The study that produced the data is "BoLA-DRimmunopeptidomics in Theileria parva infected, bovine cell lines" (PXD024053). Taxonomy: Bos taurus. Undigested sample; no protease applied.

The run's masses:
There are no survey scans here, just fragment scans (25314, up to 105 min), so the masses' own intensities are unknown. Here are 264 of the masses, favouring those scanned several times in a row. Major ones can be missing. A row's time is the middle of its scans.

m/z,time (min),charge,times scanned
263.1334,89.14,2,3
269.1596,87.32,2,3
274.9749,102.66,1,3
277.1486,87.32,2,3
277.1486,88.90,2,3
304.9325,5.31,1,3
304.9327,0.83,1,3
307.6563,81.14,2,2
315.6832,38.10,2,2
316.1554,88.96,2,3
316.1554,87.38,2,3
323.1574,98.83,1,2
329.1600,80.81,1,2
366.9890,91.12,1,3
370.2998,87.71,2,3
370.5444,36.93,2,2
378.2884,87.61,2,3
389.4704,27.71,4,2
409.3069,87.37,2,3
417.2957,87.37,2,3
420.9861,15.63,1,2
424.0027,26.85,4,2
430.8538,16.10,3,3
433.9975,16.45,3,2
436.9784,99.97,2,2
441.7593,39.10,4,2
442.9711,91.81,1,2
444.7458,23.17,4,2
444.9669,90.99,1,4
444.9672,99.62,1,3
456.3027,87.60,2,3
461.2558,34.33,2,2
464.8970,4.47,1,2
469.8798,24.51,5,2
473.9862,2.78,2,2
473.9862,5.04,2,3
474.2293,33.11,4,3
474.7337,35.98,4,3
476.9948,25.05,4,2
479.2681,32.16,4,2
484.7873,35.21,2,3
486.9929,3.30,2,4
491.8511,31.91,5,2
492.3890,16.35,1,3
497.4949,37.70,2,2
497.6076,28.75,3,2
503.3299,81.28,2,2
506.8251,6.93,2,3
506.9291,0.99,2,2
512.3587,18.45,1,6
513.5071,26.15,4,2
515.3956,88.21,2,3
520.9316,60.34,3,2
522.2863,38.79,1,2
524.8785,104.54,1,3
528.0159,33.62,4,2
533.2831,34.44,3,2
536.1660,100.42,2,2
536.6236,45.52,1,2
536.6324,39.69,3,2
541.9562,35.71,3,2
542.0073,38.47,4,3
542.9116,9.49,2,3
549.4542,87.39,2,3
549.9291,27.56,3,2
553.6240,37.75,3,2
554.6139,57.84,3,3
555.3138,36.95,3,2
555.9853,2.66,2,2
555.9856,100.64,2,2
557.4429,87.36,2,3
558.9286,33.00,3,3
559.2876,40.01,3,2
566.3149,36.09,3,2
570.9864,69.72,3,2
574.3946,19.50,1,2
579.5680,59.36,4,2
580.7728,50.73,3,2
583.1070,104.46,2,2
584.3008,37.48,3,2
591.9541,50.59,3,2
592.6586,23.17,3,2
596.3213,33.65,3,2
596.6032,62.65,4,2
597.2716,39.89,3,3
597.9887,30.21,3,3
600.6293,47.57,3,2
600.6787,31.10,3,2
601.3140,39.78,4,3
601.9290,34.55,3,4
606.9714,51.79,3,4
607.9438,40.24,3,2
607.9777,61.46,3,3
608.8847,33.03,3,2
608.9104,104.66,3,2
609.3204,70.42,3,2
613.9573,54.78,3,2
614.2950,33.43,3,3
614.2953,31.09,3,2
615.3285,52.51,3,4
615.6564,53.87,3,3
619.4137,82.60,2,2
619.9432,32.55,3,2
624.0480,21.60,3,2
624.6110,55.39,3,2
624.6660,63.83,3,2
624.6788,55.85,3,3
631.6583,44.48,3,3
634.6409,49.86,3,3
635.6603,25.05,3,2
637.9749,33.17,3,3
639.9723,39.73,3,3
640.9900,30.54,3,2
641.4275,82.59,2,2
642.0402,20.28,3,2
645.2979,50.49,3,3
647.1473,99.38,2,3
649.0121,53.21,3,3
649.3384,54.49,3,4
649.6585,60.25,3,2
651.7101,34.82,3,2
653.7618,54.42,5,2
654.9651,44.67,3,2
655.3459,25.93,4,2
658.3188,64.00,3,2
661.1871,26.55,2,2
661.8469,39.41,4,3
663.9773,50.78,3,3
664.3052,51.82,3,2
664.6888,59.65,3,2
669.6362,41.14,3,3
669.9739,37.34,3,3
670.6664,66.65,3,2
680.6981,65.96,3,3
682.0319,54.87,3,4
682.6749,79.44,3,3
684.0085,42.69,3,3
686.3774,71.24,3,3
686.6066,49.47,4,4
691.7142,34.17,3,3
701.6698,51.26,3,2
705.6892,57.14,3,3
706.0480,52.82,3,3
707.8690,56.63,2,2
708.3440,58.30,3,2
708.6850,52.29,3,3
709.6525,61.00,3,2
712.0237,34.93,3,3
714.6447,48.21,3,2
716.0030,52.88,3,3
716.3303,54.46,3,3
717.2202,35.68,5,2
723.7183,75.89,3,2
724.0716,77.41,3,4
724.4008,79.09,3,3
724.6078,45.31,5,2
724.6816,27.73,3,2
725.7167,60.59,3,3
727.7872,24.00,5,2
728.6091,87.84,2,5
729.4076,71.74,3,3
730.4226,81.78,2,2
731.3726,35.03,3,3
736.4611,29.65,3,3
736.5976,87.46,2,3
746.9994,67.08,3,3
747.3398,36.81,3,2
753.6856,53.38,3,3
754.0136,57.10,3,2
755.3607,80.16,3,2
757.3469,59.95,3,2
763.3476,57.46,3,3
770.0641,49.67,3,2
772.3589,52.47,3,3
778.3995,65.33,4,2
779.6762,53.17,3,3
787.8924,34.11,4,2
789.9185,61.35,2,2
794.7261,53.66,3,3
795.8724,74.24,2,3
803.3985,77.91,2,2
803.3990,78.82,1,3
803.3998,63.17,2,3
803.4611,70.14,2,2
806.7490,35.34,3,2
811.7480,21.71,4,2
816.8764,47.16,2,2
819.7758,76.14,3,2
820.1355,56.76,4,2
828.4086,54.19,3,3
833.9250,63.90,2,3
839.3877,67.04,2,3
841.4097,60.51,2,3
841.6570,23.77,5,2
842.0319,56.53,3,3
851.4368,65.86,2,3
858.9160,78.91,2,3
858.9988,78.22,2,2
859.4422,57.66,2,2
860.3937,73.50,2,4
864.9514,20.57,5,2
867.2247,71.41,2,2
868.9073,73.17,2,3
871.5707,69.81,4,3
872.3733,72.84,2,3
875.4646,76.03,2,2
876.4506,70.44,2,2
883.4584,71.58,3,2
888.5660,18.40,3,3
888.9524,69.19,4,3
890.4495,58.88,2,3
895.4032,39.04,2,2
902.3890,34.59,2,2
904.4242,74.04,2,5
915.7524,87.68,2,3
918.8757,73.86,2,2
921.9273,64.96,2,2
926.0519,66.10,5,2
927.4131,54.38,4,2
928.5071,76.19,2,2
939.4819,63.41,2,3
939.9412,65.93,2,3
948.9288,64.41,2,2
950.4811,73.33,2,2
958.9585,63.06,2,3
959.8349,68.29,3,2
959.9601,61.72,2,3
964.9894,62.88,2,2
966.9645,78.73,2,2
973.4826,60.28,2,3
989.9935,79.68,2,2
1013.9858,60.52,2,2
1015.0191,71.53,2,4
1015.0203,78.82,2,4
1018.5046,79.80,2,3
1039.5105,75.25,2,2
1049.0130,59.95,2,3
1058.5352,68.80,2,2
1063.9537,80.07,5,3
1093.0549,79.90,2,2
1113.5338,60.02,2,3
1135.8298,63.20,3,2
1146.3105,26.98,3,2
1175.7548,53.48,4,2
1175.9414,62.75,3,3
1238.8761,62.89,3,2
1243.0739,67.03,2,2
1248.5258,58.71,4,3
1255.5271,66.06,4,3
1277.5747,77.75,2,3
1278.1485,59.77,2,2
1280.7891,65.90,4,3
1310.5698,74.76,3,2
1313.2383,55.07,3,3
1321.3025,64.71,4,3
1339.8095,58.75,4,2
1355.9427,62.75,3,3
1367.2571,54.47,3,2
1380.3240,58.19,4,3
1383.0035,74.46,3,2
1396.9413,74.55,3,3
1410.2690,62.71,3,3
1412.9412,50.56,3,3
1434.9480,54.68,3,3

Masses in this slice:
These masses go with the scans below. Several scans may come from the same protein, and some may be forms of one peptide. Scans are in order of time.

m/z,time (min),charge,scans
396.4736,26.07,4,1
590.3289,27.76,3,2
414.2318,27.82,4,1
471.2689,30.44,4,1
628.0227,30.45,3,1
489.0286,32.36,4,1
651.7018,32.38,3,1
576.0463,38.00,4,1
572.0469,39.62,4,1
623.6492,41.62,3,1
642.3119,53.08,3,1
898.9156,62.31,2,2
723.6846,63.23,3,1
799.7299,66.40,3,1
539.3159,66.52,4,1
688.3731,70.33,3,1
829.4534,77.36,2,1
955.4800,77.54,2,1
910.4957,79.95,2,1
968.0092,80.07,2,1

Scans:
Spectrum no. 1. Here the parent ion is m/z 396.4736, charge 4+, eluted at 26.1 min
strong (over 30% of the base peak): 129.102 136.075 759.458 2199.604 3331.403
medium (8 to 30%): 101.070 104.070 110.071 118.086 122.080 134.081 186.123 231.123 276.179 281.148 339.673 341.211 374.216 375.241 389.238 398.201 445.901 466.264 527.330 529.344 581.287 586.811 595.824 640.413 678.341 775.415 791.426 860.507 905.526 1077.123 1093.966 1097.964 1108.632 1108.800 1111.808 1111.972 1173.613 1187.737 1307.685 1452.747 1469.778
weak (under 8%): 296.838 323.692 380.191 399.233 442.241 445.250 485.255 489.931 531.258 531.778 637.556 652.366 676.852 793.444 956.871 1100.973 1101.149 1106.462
Possible peptides:
  LERLKHQPDGKYV (99%)
From: C-1-tetrahydrofolate synthase, cytoplasmic (MTHFD1, A4FUD0)
Explained peaks: 136.075 -> immonium Y, 759.458 -> b6-H2O, 110.071 -> immonium H, 905.526 -> b7, 1452.747 -> y12-NH3, 640.413 -> b5, 678.341 -> y6, 398.201 -> int. PDGK, 118.086 -> y1, 339.673 -> y6++, 281.148 -> y2, 1469.778 -> y12, 527.330 -> int. ERLK, 389.238 -> b6++, 466.264 -> y4, 101.070 -> immonium Q, 581.287 -> y5, 399.233 -> b3

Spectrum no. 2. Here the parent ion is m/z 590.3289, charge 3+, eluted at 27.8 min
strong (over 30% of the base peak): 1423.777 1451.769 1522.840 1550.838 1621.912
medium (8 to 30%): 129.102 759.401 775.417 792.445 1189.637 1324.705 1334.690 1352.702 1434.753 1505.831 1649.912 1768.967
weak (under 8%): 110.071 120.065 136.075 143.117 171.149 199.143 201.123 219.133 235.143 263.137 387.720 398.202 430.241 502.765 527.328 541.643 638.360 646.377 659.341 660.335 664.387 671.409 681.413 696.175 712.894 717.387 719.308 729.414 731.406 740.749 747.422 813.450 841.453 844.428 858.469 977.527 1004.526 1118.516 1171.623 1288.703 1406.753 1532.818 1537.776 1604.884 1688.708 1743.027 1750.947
Possible peptides:
  ERLKHQPDGKYVVVT (99%)
From: C-1-tetrahydrofolate synthase, cytoplasmic (MTHFD1, A4FUD0)
Explained peaks: 1522.840 -> a13, 1550.838 -> b13, 1451.769 -> b12, 1423.777 -> a12, 1621.912 -> y14-H2O, 792.445 -> b6, 1352.702 -> b11, 1334.690 -> b11-H2O, 1768.967 -> parent, 1649.912 -> b14, 1189.637 -> b10, 775.417 -> b6-NH3, 1434.753 -> b12-NH3, 1324.705 -> a11, 646.377 -> b5-H2O, 219.133 -> y2, 1532.818 -> b13-H2O, 664.387 -> b5, 171.149 -> int. VV-CO, 977.527 -> y9, 527.328 -> b4, 120.065 -> y1, 199.143 -> int. VV, 660.335 -> int. PDGKYV, 110.071 -> immonium H, 136.075 -> immonium Y, 1004.526 -> b8, 502.765 -> b8++, 717.387 -> b12-H2O++, 398.202 -> int. PDGK, 387.720 -> b6-H2O++, 235.143 -> int. YV-CO, 263.137 -> int. YV, 1171.623 -> b10-H2O, 201.123 -> y2-H2O

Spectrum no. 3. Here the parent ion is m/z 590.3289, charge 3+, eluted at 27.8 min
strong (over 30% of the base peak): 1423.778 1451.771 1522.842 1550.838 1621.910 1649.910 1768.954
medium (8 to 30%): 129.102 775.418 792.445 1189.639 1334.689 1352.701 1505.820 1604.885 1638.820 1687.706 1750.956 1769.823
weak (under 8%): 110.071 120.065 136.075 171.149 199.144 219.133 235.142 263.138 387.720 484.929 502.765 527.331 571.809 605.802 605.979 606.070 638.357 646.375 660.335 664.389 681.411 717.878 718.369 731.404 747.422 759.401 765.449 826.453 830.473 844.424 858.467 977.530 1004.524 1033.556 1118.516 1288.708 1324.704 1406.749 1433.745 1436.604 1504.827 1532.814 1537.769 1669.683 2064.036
The same precursor as scan 2 and at about the same time. The peaks in common include scan 2's b10, b11, b12, b13, b14, y1, y2 and y9.
Possible peptides:
  ERLKHQPDGKYVVVT (99%)
From: C-1-tetrahydrofolate synthase, cytoplasmic (MTHFD1, A4FUD0)
Explained peaks: 1522.842 -> a13, 1550.838 -> b13, 1621.910 -> y14-H2O, 1451.771 -> b12, 1768.954 -> parent, 1423.778 -> a12, 1649.910 -> b14, 792.445 -> b6, 1352.701 -> b11, 1334.689 -> b11-H2O, 775.418 -> b6-NH3, 1189.639 -> b10, 977.530 -> y9, 219.133 -> y2, 1324.704 -> a11, 664.389 -> b5, 527.331 -> b4, 171.149 -> int. VV-CO, 120.065 -> y1, 199.144 -> int. VV, 646.375 -> b5-H2O, 660.335 -> int. PDGKYV, 110.071 -> immonium H, 502.765 -> b8++, 1004.524 -> b8, 387.720 -> b6-H2O++, 136.075 -> immonium Y, 263.138 -> int. YV, 235.142 -> int. YV-CO, 765.449 -> y7, 717.878 -> b12-NH3++

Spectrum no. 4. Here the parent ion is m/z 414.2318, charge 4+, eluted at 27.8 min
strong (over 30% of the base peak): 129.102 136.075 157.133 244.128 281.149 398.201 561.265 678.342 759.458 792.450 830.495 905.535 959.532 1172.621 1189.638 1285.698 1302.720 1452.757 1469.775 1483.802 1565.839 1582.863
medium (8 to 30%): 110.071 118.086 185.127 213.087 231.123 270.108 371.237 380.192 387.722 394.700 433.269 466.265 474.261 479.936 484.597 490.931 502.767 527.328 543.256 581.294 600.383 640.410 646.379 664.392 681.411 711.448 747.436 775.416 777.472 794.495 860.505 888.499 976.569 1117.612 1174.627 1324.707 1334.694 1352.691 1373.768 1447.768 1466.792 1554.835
Compared with scan 1, the neutral mass is about 71.03 Da heavier. The peaks in common include that scan's y1, y2, y4, y5, y6 and y12. Moved by the same mass: scan 1's b5 to 711.448 (b6 here), b7 to 976.569 (b8 here).
Possible peptides:
  ALERLKHQPDGKYV (99%)
From: C-1-tetrahydrofolate synthase, cytoplasmic (MTHFD1, A4FUD0)
Explained peaks: 136.075 -> immonium Y, 678.342 -> y6, 1582.863 -> y13, 157.133 -> a2, 1565.839 -> y13-NH3, 1469.775 -> y12, 1452.757 -> y12-NH3, 830.495 -> b7-H2O, 959.532 -> b8-NH3, 398.201 -> int. PDGK, 281.149 -> y2, 561.265 -> int. PDGKY, 110.071 -> immonium H, 976.569 -> b8, 118.086 -> y1, 466.265 -> y4, 711.448 -> b6, 1373.768 -> b12, 185.127 -> b2, 527.328 -> int. ERLK, 394.700 -> y7-H2O++, 213.087 -> int. PD, 581.294 -> y5, 270.108 -> int. PDG

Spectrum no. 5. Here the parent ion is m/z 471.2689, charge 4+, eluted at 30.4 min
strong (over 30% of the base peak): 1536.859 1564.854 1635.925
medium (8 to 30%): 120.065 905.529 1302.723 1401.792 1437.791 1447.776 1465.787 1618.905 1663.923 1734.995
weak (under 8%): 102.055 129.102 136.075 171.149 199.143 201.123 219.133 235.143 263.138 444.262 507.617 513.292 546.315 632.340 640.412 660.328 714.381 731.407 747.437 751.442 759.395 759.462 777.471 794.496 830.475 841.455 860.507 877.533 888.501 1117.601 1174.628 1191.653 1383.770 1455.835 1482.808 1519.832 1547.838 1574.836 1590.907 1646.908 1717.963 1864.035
Against scan 2, this peptide measures about 113.08 Da heavier. Recurring here: scan 2's y1 and y2. Moved by the same mass: scan 2's b4 to 640.412 (b5 here), b5 to 777.471 (b6 here), b6 to 905.529 (b7 here), b8 to 1117.601 (b9 here), b10 to 1302.723 (b11 here).
Possible peptides:
  LERLKHQPDGKYVVVT (99%)
From: C-1-tetrahydrofolate synthase, cytoplasmic (MTHFD1, A4FUD0)
Explained peaks: 1635.925 -> a14, 1536.859 -> a13, 1564.854 -> b13, 1663.923 -> b14, 905.529 -> b7, 1447.776 -> b12-H2O, 1465.787 -> b12, 120.065 -> y1, 1302.723 -> b11, 1437.791 -> a12, 1117.601 -> b9, 888.501 -> b7-NH3, 777.471 -> b6, 759.462 -> b6-H2O, 640.412 -> b5, 102.055 -> y1-H2O, 171.149 -> int. VV-CO, 136.075 -> immonium Y, 1547.838 -> b13-NH3, 235.143 -> int. YV-CO, 1174.628 -> b10, 263.138 -> int. YV, 219.133 -> y2, 747.437 -> y7-H2O, 877.533 -> a7, 201.123 -> y2-H2O, 199.143 -> int. VV, 444.262 -> b7-H2O++, 1646.908 -> b14-NH3

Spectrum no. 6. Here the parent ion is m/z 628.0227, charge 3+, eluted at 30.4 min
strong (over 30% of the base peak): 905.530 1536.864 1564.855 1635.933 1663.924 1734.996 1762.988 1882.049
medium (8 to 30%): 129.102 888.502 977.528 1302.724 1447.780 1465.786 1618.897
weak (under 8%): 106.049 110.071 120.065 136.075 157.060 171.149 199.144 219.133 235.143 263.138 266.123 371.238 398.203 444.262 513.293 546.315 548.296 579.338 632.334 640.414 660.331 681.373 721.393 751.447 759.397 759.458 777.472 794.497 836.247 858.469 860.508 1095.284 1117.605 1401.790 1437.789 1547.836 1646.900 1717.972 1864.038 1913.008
Same neutral mass as scan 5, at another charge and at about the same time. Recurring here: scan 5's b7, b9, b11, b12, b13, b14, y1 and y2.
Possible peptides:
  LERLKHQPDGKYVVVT (99%)
From: C-1-tetrahydrofolate synthase, cytoplasmic (MTHFD1, A4FUD0)
Explained peaks: 1663.924 -> b14, 1635.933 -> a14, 1564.855 -> b13, 1882.049 -> parent, 1734.996 -> a15, 1536.864 -> a13, 1762.988 -> b15, 905.530 -> b7, 1465.786 -> b12, 1447.780 -> b12-H2O, 888.502 -> b7-NH3, 1302.724 -> b11, 977.528 -> y9, 1437.789 -> a12, 219.133 -> y2, 777.472 -> b6, 759.458 -> b6-H2O, 1117.605 -> b9, 640.414 -> b5, 1547.836 -> b13-NH3, 1646.900 -> b14-NH3, 171.149 -> int. VV-CO, 199.144 -> int. VV, 120.065 -> y1, 136.075 -> immonium Y, 660.331 -> int. PDGKYV, 110.071 -> immonium H, 235.143 -> int. YV-CO, 398.203 -> int. PDGK, 371.238 -> a3, 444.262 -> b7-H2O++, 263.138 -> int. YV, 266.123 -> int. HQ

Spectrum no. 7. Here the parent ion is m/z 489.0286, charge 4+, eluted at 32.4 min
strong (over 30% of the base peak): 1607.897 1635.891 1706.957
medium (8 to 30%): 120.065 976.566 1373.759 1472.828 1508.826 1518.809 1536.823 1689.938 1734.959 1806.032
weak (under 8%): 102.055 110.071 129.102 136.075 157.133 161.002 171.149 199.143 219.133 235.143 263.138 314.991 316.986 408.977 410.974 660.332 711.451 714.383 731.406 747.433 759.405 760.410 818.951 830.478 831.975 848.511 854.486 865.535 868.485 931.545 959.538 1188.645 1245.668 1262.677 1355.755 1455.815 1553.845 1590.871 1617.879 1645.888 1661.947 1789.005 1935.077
Compared with scan 5, this peptide measures about 71.04 Da heavier. Shared peaks include scan 5's y1 and y2. Moved by the same mass: scan 5's b5 to 711.451 (b6 here), b6 to 848.511 (b7 here), b7 to 976.566 (b8 here), b9 to 1188.645 (b10 here), b10 to 1245.668 (b11 here).
Possible peptides:
  ALERLKHQPDGKYVVVT (99%)
From: C-1-tetrahydrofolate synthase, cytoplasmic (MTHFD1, A4FUD0)
Explained peaks: 1706.957 -> a15, 1607.897 -> a14, 1635.891 -> b14, 1734.959 -> b15, 976.566 -> b8, 1536.823 -> b13, 1518.809 -> b13-H2O, 1373.759 -> b12, 120.065 -> y1, 1508.826 -> a13, 1188.645 -> b10, 959.538 -> b8-NH3, 136.075 -> immonium Y, 848.511 -> b7, 711.451 -> b6, 171.149 -> int. VV-CO, 102.055 -> y1-H2O, 219.133 -> y2, 235.143 -> int. YV-CO, 1617.879 -> b14-H2O, 760.410 -> b13-NH3++, 1245.668 -> b11, 660.332 -> int. PDGKYV, 157.133 -> a2, 199.143 -> int. VV, 263.138 -> int. YV, 110.071 -> immonium H, 1355.755 -> b12-H2O, 747.433 -> y7-H2O

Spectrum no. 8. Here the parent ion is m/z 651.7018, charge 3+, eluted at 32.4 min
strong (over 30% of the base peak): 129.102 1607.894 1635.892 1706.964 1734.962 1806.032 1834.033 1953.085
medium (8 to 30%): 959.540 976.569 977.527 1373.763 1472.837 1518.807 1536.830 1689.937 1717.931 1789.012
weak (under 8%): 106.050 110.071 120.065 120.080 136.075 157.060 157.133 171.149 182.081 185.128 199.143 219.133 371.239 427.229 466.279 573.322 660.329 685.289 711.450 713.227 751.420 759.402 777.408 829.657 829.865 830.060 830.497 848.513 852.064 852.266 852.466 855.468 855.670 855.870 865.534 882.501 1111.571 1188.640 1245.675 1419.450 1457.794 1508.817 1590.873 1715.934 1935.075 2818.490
The same neutral mass as scan 7, at another charge and at about the same time. Recurring here: scan 7's b10, b11, b12, b13, b14, b15, y1 and y2.
Possible peptides:
  ALERLKHQPDGKYVVVT (99%)
From: C-1-tetrahydrofolate synthase, cytoplasmic (MTHFD1, A4FUD0)
Explained peaks: 1734.962 -> b15, 1706.964 -> a15, 1635.892 -> b14, 1953.085 -> parent, 1806.032 -> a16, 1607.894 -> a14, 1834.033 -> b16, 976.569 -> b8, 1518.807 -> b13-H2O, 1536.830 -> b13, 1373.763 -> b12, 959.540 -> b8-NH3, 1717.931 -> b15-NH3, 977.527 -> y9, 136.075 -> immonium Y, 848.513 -> b7, 219.133 -> y2, 830.497 -> b7-H2O, 711.450 -> b6, 171.149 -> int. VV-CO, 199.143 -> int. VV, 1188.640 -> b10, 110.071 -> immonium H, 120.065 -> y1, 1245.675 -> b11, 185.128 -> b2, 157.133 -> a2

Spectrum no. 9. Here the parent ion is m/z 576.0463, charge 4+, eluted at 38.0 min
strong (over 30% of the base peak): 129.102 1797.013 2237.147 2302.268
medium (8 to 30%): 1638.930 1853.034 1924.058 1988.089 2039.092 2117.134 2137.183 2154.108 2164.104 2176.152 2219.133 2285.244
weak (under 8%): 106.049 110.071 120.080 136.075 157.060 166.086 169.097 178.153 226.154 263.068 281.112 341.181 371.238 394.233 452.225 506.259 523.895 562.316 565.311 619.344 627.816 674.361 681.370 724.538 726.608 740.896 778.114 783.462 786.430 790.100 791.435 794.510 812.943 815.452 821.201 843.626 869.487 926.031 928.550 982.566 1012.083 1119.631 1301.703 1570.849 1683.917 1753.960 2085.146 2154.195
Possible peptides:
  M(+15.99)DDAVDKTVRSFHHLRKVM (90%)
From: Sterol-4-alpha-carboxylate 3-dehydrogenase, decarboxylating (NSDHL, Q3ZBE9)
Explained peaks: 2154.108 -> y18, 2039.092 -> y17, 1924.058 -> y16, 1853.034 -> y15, 1638.930 -> y13, 120.080 -> immonium F, 1753.960 -> y14, 110.071 -> immonium H, 783.462 -> y6, 263.068 -> b2

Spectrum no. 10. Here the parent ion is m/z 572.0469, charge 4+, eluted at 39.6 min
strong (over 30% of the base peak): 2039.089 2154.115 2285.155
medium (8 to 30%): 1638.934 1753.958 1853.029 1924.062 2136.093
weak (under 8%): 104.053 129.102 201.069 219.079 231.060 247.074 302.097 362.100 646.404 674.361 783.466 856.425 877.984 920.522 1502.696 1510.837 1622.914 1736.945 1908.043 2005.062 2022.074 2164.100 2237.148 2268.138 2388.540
Relative to scan 9, the neutral mass is about 16.00 Da lighter. Shared peaks include scan 9's y6, y13, y14, y15, y16, y17 and y18. Moved by the same mass: that scan's b2 to 247.074.
Possible peptides:
  MDDAVDKTVRSFHHLRKVM (99%)
From: Sterol-4-alpha-carboxylate 3-dehydrogenase, decarboxylating (NSDHL, Q3ZBE9)
Explained peaks: 2154.115 -> y18, 2039.089 -> y17, 2285.155 -> parent, 1753.958 -> y14, 1924.062 -> y16, 1853.029 -> y15, 2136.093 -> b18, 1638.934 -> y13, 1510.837 -> y12, 104.053 -> immonium M, 783.466 -> y6, 2022.074 -> y17-NH3, 247.074 -> b2, 302.097 -> int. DDA, 219.079 -> a2, 362.100 -> b3, 1736.945 -> y14-NH3, 1502.696 -> b13, 646.404 -> y5, 231.060 -> int. DD, 920.522 -> y7

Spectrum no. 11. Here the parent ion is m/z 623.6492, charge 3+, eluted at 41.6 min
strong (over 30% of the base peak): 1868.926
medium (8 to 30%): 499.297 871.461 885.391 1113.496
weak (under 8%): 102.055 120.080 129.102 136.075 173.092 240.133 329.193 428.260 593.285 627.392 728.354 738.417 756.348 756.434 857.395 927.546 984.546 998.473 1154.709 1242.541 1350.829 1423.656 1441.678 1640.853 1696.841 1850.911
Possible peptides:
  RGLYCYELDEKAVRPG (99%)
From: Vitronectin (VTN, Q3ZBS7)
Explained peaks: 1868.926 -> parent, 885.391 -> b7, 1113.496 -> b9, 871.461 -> y8, 499.297 -> y5, 984.546 -> y9, 756.434 -> y7, 627.392 -> y6, 756.348 -> b6, 1242.541 -> b10, 1696.841 -> b14, 738.417 -> y7-H2O, 593.285 -> b5, 998.473 -> b8, 428.260 -> y4, 136.075 -> immonium Y, 857.395 -> a7, 1441.678 -> b12, 728.354 -> a6, 102.055 -> immonium E, 173.092 -> y2, 329.193 -> y3, 1423.656 -> b12-H2O

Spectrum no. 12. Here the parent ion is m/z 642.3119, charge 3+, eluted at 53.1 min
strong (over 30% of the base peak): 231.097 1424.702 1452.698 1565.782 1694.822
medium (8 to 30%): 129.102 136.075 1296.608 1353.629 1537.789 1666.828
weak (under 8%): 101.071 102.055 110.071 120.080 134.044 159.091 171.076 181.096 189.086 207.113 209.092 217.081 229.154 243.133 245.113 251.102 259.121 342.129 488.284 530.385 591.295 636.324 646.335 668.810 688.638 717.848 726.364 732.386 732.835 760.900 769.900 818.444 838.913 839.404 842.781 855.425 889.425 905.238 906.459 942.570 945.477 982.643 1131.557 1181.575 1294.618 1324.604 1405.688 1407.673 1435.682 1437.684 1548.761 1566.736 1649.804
Possible peptides:
  KGSQYWRFQDGVLEPD (99%)
From: Vitronectin (VTN, Q3ZBS7)
Explained peaks: 1694.822 -> b14, 1452.698 -> b12, 231.097 -> y2, 1565.782 -> b13, 1424.702 -> a12, 1353.629 -> b11, 1666.828 -> a14, 1296.608 -> b10, 1537.789 -> a13, 136.075 -> immonium Y, 1435.682 -> b12-NH3, 1548.761 -> b13-NH3, 120.080 -> immonium F, 839.404 -> b14-NH3++, 134.044 -> y1, 102.055 -> immonium E, 838.913 -> b14-H2O++, 159.091 -> immonium W, 243.133 -> int. LE, 668.810 -> b11-NH3++, 342.129 -> y3-H2O, 906.459 -> b7, 717.848 -> b12-H2O++, 889.425 -> b7-NH3, 591.295 -> b9++, 1181.575 -> b9, 101.071 -> immonium Q

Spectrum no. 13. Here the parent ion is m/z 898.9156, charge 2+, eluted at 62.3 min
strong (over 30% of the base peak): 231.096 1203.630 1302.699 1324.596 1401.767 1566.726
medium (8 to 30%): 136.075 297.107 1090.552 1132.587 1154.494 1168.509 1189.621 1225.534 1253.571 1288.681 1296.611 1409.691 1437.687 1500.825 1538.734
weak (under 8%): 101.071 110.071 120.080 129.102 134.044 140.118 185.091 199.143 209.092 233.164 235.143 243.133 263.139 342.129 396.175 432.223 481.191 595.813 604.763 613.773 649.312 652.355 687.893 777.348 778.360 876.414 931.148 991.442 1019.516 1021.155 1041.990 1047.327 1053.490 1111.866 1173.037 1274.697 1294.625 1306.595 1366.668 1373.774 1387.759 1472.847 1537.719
Against scan 12, the neutral mass is about 128.10 Da lighter. Recurring here: that scan's y1 and y2. Moved by the same mass: scan 12's b7 to 778.360 (b6 here), b9 to 1053.490 (b8 here), b10 to 1168.509 (b9 here), b11 to 1225.534 (b10 here), b12 to 1324.596 (b11 here).
Possible peptides:
  GSQYWRFQDGVLEPD (98%)
From: Vitronectin (VTN, Q3ZBS7)
Explained peaks: 1566.726 -> b13, 231.096 -> y2, 1324.596 -> b11, 1437.687 -> b12, 1168.509 -> b9, 1296.611 -> a11, 1225.534 -> b10, 136.075 -> immonium Y, 1538.734 -> a13, 1409.691 -> a12, 1053.490 -> b8, 778.360 -> b6, 134.044 -> y1, 120.080 -> immonium F, 342.129 -> y3-H2O, 243.133 -> int. LE, 1306.595 -> b11-H2O, 101.071 -> immonium Q, 604.763 -> b10-NH3++

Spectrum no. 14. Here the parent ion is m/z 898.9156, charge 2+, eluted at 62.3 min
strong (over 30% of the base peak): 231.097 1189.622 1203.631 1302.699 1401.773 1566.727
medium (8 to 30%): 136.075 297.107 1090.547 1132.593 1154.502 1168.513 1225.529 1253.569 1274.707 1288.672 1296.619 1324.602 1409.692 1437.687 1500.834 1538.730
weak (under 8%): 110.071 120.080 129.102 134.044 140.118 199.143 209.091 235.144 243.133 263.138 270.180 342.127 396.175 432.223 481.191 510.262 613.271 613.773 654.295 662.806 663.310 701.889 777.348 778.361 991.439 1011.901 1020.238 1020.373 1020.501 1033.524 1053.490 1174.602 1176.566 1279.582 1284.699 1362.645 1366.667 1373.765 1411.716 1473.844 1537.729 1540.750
The same precursor as scan 13 and at about the same time. Shared peaks include that scan's b8, b9, b10, b11, b12, b13, y1 and y2.
Possible peptides:
  GSQYWRFQDGVLEPD (98%)
From: Vitronectin (VTN, Q3ZBS7)
Explained peaks: 1566.727 -> b13, 231.097 -> y2, 1324.602 -> b11, 1538.730 -> a13, 1168.513 -> b9, 1437.687 -> b12, 1225.529 -> b10, 136.075 -> immonium Y, 1409.692 -> a12, 1053.490 -> b8, 134.044 -> y1, 342.127 -> y3-H2O, 120.080 -> immonium F, 778.361 -> b6, 654.295 -> b11-NH3++, 270.180 -> int. GVL, 613.271 -> b10++, 662.806 -> b11++

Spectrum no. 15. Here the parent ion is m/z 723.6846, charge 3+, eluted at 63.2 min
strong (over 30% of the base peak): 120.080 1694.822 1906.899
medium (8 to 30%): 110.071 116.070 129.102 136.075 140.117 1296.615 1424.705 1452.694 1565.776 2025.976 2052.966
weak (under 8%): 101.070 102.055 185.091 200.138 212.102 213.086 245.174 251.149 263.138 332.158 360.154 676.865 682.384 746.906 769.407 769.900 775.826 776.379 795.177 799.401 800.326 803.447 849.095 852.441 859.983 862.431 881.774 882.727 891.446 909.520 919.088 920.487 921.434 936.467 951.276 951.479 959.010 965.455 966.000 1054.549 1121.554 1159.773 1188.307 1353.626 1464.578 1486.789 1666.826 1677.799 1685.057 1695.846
Compared with scan 12, this peptide measures about 244.12 Da heavier. Recurring here: that scan's b10, b11, b12, b13 and b14.
Possible peptides:
  KGSQYWRFQDGVLEPDFP (90%)
From: Vitronectin (VTN, Q3ZBS7)
Explained peaks: 1906.899 -> b16, 1694.822 -> b14, 120.080 -> immonium F, 1565.776 -> b13, 1452.694 -> b12, 116.070 -> y1, 136.075 -> immonium Y, 1296.615 -> b10, 1424.705 -> a12, 213.086 -> int. PD, 1677.799 -> b14-NH3, 1353.626 -> b11, 1666.826 -> a14, 263.138 -> y2, 360.154 -> y3-H2O, 102.055 -> immonium E, 101.070 -> immonium Q, 185.091 -> int. PD-CO

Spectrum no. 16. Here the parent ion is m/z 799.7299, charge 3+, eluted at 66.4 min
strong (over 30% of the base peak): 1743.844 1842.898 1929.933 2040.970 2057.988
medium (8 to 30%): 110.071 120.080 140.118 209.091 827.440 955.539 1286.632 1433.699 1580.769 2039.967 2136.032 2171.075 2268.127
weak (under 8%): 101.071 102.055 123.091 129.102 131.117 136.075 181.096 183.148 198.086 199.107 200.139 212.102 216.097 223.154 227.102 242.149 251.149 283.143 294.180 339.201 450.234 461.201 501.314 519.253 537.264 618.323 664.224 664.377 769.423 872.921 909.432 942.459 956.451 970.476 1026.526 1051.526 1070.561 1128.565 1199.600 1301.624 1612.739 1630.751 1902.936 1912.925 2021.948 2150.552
Possible peptides:
  EPIQSVYFFSEDKYYRVNL (99%)
From: Vitronectin (VTN, Q3ZBS7)
Explained peaks: 1929.933 -> y15, 1743.844 -> y13, 2057.988 -> y16, 2040.970 -> y16-NH3, 1842.898 -> y14, 1433.699 -> y11, 1580.769 -> y12, 2171.075 -> y17, 1286.632 -> y10, 2039.967 -> y16-H2O, 120.080 -> immonium F, 2268.127 -> y18, 955.539 -> y7, 827.440 -> y6, 209.091 -> b2-H2O, 136.075 -> immonium Y, 339.201 -> int. PIQ, 242.149 -> int. IQ, 1199.600 -> y9, 664.377 -> y5, 1070.561 -> y8, 101.071 -> immonium Q, 450.234 -> b4-H2O, 537.264 -> b5-H2O, 216.097 -> int. QS, 198.086 -> int. QS-H2O, 501.314 -> y4, 102.055 -> a1, 199.107 -> a2, 227.102 -> b2

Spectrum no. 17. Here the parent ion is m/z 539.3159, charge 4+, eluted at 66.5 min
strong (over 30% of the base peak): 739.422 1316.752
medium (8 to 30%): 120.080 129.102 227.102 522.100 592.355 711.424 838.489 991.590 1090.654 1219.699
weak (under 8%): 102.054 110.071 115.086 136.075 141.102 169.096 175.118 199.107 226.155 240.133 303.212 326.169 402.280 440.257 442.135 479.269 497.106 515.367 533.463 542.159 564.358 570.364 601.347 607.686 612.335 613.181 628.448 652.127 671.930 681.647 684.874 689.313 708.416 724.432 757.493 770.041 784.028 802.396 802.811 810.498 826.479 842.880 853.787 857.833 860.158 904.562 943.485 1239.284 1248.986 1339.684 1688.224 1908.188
Possible peptides:
  GPRPALFVPEVSFELLVKR (99%)
From: Dynamin-1-like protein (DNM1L, Q2KIA5)
Explained peaks: 1316.752 -> y11, 739.422 -> b7, 1090.654 -> y9, 991.590 -> y8, 838.489 -> b8, 1219.699 -> y10, 711.424 -> a7, 592.355 -> b6, 120.080 -> immonium F, 227.102 -> int. PE, 810.498 -> a8, 904.562 -> y7, 628.448 -> y5, 326.169 -> int. VPE, 199.107 -> int. PE-CO, 689.313 -> int. PEVSFE, 757.493 -> y6, 515.367 -> y4, 402.280 -> y3, 141.102 -> int. PA-CO, 169.096 -> int. PA, 303.212 -> y2, 564.358 -> a6, 175.118 -> y1, 479.269 -> b5, 601.347 -> y10-H2O++, 102.054 -> immonium E, 708.416 -> y12++

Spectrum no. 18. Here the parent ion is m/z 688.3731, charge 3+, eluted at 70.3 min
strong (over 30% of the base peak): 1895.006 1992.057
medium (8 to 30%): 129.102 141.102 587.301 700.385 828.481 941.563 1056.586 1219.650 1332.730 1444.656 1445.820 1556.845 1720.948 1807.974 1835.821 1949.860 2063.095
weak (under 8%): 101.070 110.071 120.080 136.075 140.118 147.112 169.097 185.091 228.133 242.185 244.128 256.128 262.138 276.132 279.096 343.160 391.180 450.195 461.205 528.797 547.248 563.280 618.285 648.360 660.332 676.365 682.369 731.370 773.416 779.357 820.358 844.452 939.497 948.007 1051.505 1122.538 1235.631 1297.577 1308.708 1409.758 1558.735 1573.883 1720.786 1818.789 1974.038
Possible peptides:
  APSSFQLLYDLKLPVEDK (99%)
From: C-1-tetrahydrofolate synthase, cytoplasmic (MTHFD1, A4FUD0)
Explained peaks: 1992.057 -> y17, 1895.006 -> y16, 1807.974 -> y15, 2063.095 -> parent, 587.301 -> y5, 1219.650 -> y10, 1445.820 -> y12, 1720.948 -> y14, 1332.730 -> y11, 700.385 -> y6, 941.563 -> y8, 129.102 -> y1-H2O, 141.102 -> a2, 828.481 -> y7, 1056.586 -> y9, 120.080 -> immonium F, 169.097 -> b2, 262.138 -> y2, 136.075 -> immonium Y, 1974.038 -> y17-H2O, 1122.538 -> b10, 948.007 -> y16++, 731.370 -> b7, 391.180 -> y3, 343.160 -> b4, 185.091 -> int. PS, 147.112 -> y1, 256.128 -> b3, 660.332 -> int. PSSFQL, 276.132 -> int. FQ, 682.369 -> b12++, 228.133 -> a3, 242.185 -> int. LK, 450.195 -> int. SSFQ, 244.128 -> y2-H2O, 844.452 -> b8, 618.285 -> b6, 547.248 -> int. PSSFQ, 939.497 -> y16-NH3++, 279.096 -> int. YD, 101.070 -> immonium Q, 528.797 -> y9++, 1235.631 -> b11
Another precursor seems to contribute: LNDYIFSFDKMLDDRGN [z=3] - 461.205 -> y4, 820.358 -> y7, 1297.577 -> y11, 1720.786 -> y14, 1835.821 -> y15, 1949.860 -> y16

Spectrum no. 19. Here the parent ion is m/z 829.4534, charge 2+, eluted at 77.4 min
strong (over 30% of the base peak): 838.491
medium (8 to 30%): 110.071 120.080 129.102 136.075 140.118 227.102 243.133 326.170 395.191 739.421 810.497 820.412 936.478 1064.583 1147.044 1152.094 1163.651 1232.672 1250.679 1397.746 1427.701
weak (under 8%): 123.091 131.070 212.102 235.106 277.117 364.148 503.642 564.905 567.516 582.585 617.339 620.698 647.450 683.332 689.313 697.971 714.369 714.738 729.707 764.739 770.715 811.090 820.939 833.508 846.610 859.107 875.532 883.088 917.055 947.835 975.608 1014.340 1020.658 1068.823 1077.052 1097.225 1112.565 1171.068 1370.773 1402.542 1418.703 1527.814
Against scan 17, this peptide measures about 496.34 Da lighter. The peaks in common include scan 17's b7 and b8. Moved by the same mass: scan 17's y11 to 820.412 (y7 here).
Possible peptides:
  GPRPALFVPEVSFEL (90%)
From: Dynamin-1-like protein (DNM1L, Q2KIA5)
Explained peaks: 838.491 -> b8, 120.080 -> immonium F, 1064.583 -> b10, 820.412 -> y7, 1232.672 -> b12-H2O, 810.497 -> a8, 243.133 -> y2-H2O, 739.421 -> b7, 1163.651 -> b11, 227.102 -> int. PE, 1250.679 -> b12, 1397.746 -> b13, 326.170 -> int. VPE, 689.313 -> int. PEVSFE, 277.117 -> int. FE, 235.106 -> int. SF, 364.148 -> int. SFE, 820.939 -> parent-NH3++, 617.339 -> b12-NH3++

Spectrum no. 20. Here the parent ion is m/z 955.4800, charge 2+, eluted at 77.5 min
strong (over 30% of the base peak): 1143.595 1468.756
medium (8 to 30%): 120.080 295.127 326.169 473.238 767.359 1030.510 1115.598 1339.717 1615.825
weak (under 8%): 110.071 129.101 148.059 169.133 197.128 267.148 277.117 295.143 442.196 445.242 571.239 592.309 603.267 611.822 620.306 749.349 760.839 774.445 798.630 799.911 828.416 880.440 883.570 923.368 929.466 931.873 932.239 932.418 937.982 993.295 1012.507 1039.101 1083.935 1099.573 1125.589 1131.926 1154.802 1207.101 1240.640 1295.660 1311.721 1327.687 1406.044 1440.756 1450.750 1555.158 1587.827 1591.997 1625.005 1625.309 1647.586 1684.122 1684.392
Possible peptides: unidentified

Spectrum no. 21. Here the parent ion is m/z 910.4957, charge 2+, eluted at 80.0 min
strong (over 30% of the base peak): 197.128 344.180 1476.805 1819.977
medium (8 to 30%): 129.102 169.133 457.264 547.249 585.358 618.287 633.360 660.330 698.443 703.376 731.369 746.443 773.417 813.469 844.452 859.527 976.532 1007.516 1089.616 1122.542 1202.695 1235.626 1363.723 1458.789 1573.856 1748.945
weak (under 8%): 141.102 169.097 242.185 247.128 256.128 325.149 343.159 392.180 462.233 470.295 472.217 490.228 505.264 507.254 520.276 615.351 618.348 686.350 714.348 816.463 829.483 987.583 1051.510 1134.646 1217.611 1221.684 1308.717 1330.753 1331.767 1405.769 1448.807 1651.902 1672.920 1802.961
Against scan 18, this peptide measures about 243.12 Da lighter. The peaks in common include that scan's b2, b3, b4, b6, b7, b8, b10 and b11. Shifted by that mass: scan 18's y5 to 344.180 (y3 here), y6 to 457.264 (y4 here), y7 to 585.358 (y5 here), y8 to 698.443 (y6 here), y9 to 813.469 (y7 here).
Possible peptides:
  APSSFQLLYDLKLPVE (99%)
From: C-1-tetrahydrofolate synthase, cytoplasmic (MTHFD1, A4FUD0)
Explained peaks: 1476.805 -> b13, 344.180 -> y3, 1819.977 -> parent, 197.128 -> int. PV, 1122.542 -> b10, 731.369 -> b7, 1458.789 -> b13-H2O, 1235.626 -> b11, 844.452 -> b8, 457.264 -> y4, 1363.723 -> b12, 976.532 -> y8, 169.133 -> int. PV-CO, 1089.616 -> y9, 618.287 -> b6, 1007.516 -> b9, 813.469 -> y7, 1573.856 -> b14, 585.358 -> y5, 1748.945 -> y15, 1202.695 -> y10, 698.443 -> y6, 660.330 -> int. PSSFQL, 547.249 -> int. PSSFQ, 703.376 -> a7, 247.128 -> y2, 1448.807 -> a13, 1651.902 -> y14, 169.097 -> b2, 141.102 -> a2, 470.295 -> int. DLKL, 462.233 -> a5, 472.217 -> b5-H2O, 392.180 -> int. LYD, 490.228 -> b5, 325.149 -> b4-H2O, 1331.767 -> y11 isotope, 505.264 -> int. LLYD, 256.128 -> b3, 816.463 -> a8, 520.276 -> int. YDLK, 1330.753 -> y11, 1672.920 -> b15, 1217.611 -> b11-H2O, 343.159 -> b4, 242.185 -> int. LK, 714.348 -> b7-NH3

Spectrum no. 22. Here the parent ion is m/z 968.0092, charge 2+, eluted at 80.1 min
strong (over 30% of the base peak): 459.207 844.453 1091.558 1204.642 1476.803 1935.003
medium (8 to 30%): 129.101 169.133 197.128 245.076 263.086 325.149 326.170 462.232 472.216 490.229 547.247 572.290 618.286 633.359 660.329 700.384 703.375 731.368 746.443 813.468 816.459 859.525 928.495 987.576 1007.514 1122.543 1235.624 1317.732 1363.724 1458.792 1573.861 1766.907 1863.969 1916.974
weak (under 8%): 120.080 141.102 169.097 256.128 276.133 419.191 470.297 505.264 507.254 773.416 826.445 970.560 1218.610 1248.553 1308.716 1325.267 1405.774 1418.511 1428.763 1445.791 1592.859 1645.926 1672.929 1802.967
Against scan 21, the neutral mass is about 115.03 Da heavier. The peaks in common include scan 21's b8, b9, b10, b11, b12, b13, b14 and b15. Moved by the same mass: that scan's y3 to 459.207 (y4 here), y4 to 572.290 (y5 here), y5 to 700.384 (y6 here), y6 to 813.468 (y7 here), y7 to 928.495 (y8 here).
Possible peptides:
  APSSFQLLYDLKLPVED (99%)
From: C-1-tetrahydrofolate synthase, cytoplasmic (MTHFD1, A4FUD0)
Explained peaks: 1476.803 -> b13, 459.207 -> y4, 1935.003 -> parent, 1091.558 -> y9, 1204.642 -> y10, 844.453 -> b8, 1122.543 -> b10, 731.368 -> b7, 1458.792 -> b13-H2O, 572.290 -> y5, 618.286 -> b6, 1235.624 -> b11, 1317.732 -> y11, 1863.969 -> y16, 928.495 -> y8, 813.468 -> y7, 1007.514 -> b9, 197.128 -> int. PV, 700.384 -> y6, 326.170 -> int. PVE, 245.076 -> y2-H2O, 1363.724 -> b12, 1573.861 -> b14, 169.133 -> int. PV-CO, 263.086 -> y2, 547.247 -> int. PSSFQ, 660.329 -> int. PSSFQL, 703.375 -> a7, 472.216 -> b5-H2O, 462.232 -> a5, 490.229 -> b5, 325.149 -> b4-H2O, 816.459 -> a8, 1766.907 -> y15, 169.097 -> b2, 141.102 -> a2, 1445.791 -> y12, 1428.763 -> y12-NH3, 1672.929 -> b15, 1218.610 -> b11-NH3, 470.297 -> int. DLKL, 1592.859 -> y13, 256.128 -> b3, 120.080 -> immonium F, 276.133 -> int. FQ, 419.191 -> int. PSSF, 505.264 -> int. LLYD, 826.445 -> b8-H2O

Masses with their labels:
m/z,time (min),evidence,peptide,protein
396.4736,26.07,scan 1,LERLKHQPDGKYV,MTHFD1
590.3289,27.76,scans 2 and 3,ERLKHQPDGKYVVVT,MTHFD1
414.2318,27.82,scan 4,ALERLKHQPDGKYV,MTHFD1
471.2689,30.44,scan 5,LERLKHQPDGKYVVVT,MTHFD1
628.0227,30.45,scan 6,LERLKHQPDGKYVVVT,MTHFD1
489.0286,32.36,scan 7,ALERLKHQPDGKYVVVT,MTHFD1
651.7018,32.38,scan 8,ALERLKHQPDGKYVVVT,MTHFD1
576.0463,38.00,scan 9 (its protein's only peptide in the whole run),M(+15.99)DDAVDKTVRSFHHLRKVM,NSDHL (rests on one peptide)
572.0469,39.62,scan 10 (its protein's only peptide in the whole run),MDDAVDKTVRSFHHLRKVM,NSDHL (rests on one peptide)
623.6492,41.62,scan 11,RGLYCYELDEKAVRPG,VTN
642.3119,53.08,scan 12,KGSQYWRFQDGVLEPD,VTN
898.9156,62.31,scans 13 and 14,GSQYWRFQDGVLEPD,VTN
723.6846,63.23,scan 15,KGSQYWRFQDGVLEPDFP,VTN
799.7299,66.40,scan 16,EPIQSVYFFSEDKYYRVNL,VTN
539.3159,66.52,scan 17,GPRPALFVPEVSFELLVKR,DNM1L
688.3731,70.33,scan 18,APSSFQLLYDLKLPVEDK,MTHFD1
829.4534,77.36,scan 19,GPRPALFVPEVSFEL,DNM1L
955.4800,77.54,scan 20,unknown,-
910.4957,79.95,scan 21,APSSFQLLYDLKLPVE,MTHFD1
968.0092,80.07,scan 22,APSSFQLLYDLKLPVED,MTHFD1

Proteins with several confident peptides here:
- Scans 1, 2, 3, 4, 5, 6, 7, 8, 18, 21 and 22: 8 peptides of C-1-tetrahydrofolate synthase, cytoplasmic (MTHFD1, A4FUD0). These scans cover residues 359-375 and 808-825 of its 935 residues.
- Scans 11, 12, 13, 14, 15 and 16: 5 peptides of Vitronectin (VTN, Q3ZBS7). These scans cover residues 172-187, 219-236 and 429-447 of its 476 residues.
- Scans 17 and 19: 2 peptides of Dynamin-1-like protein (DNM1L, Q2KIA5). These scans cover residues 414-432 of its 749 residues.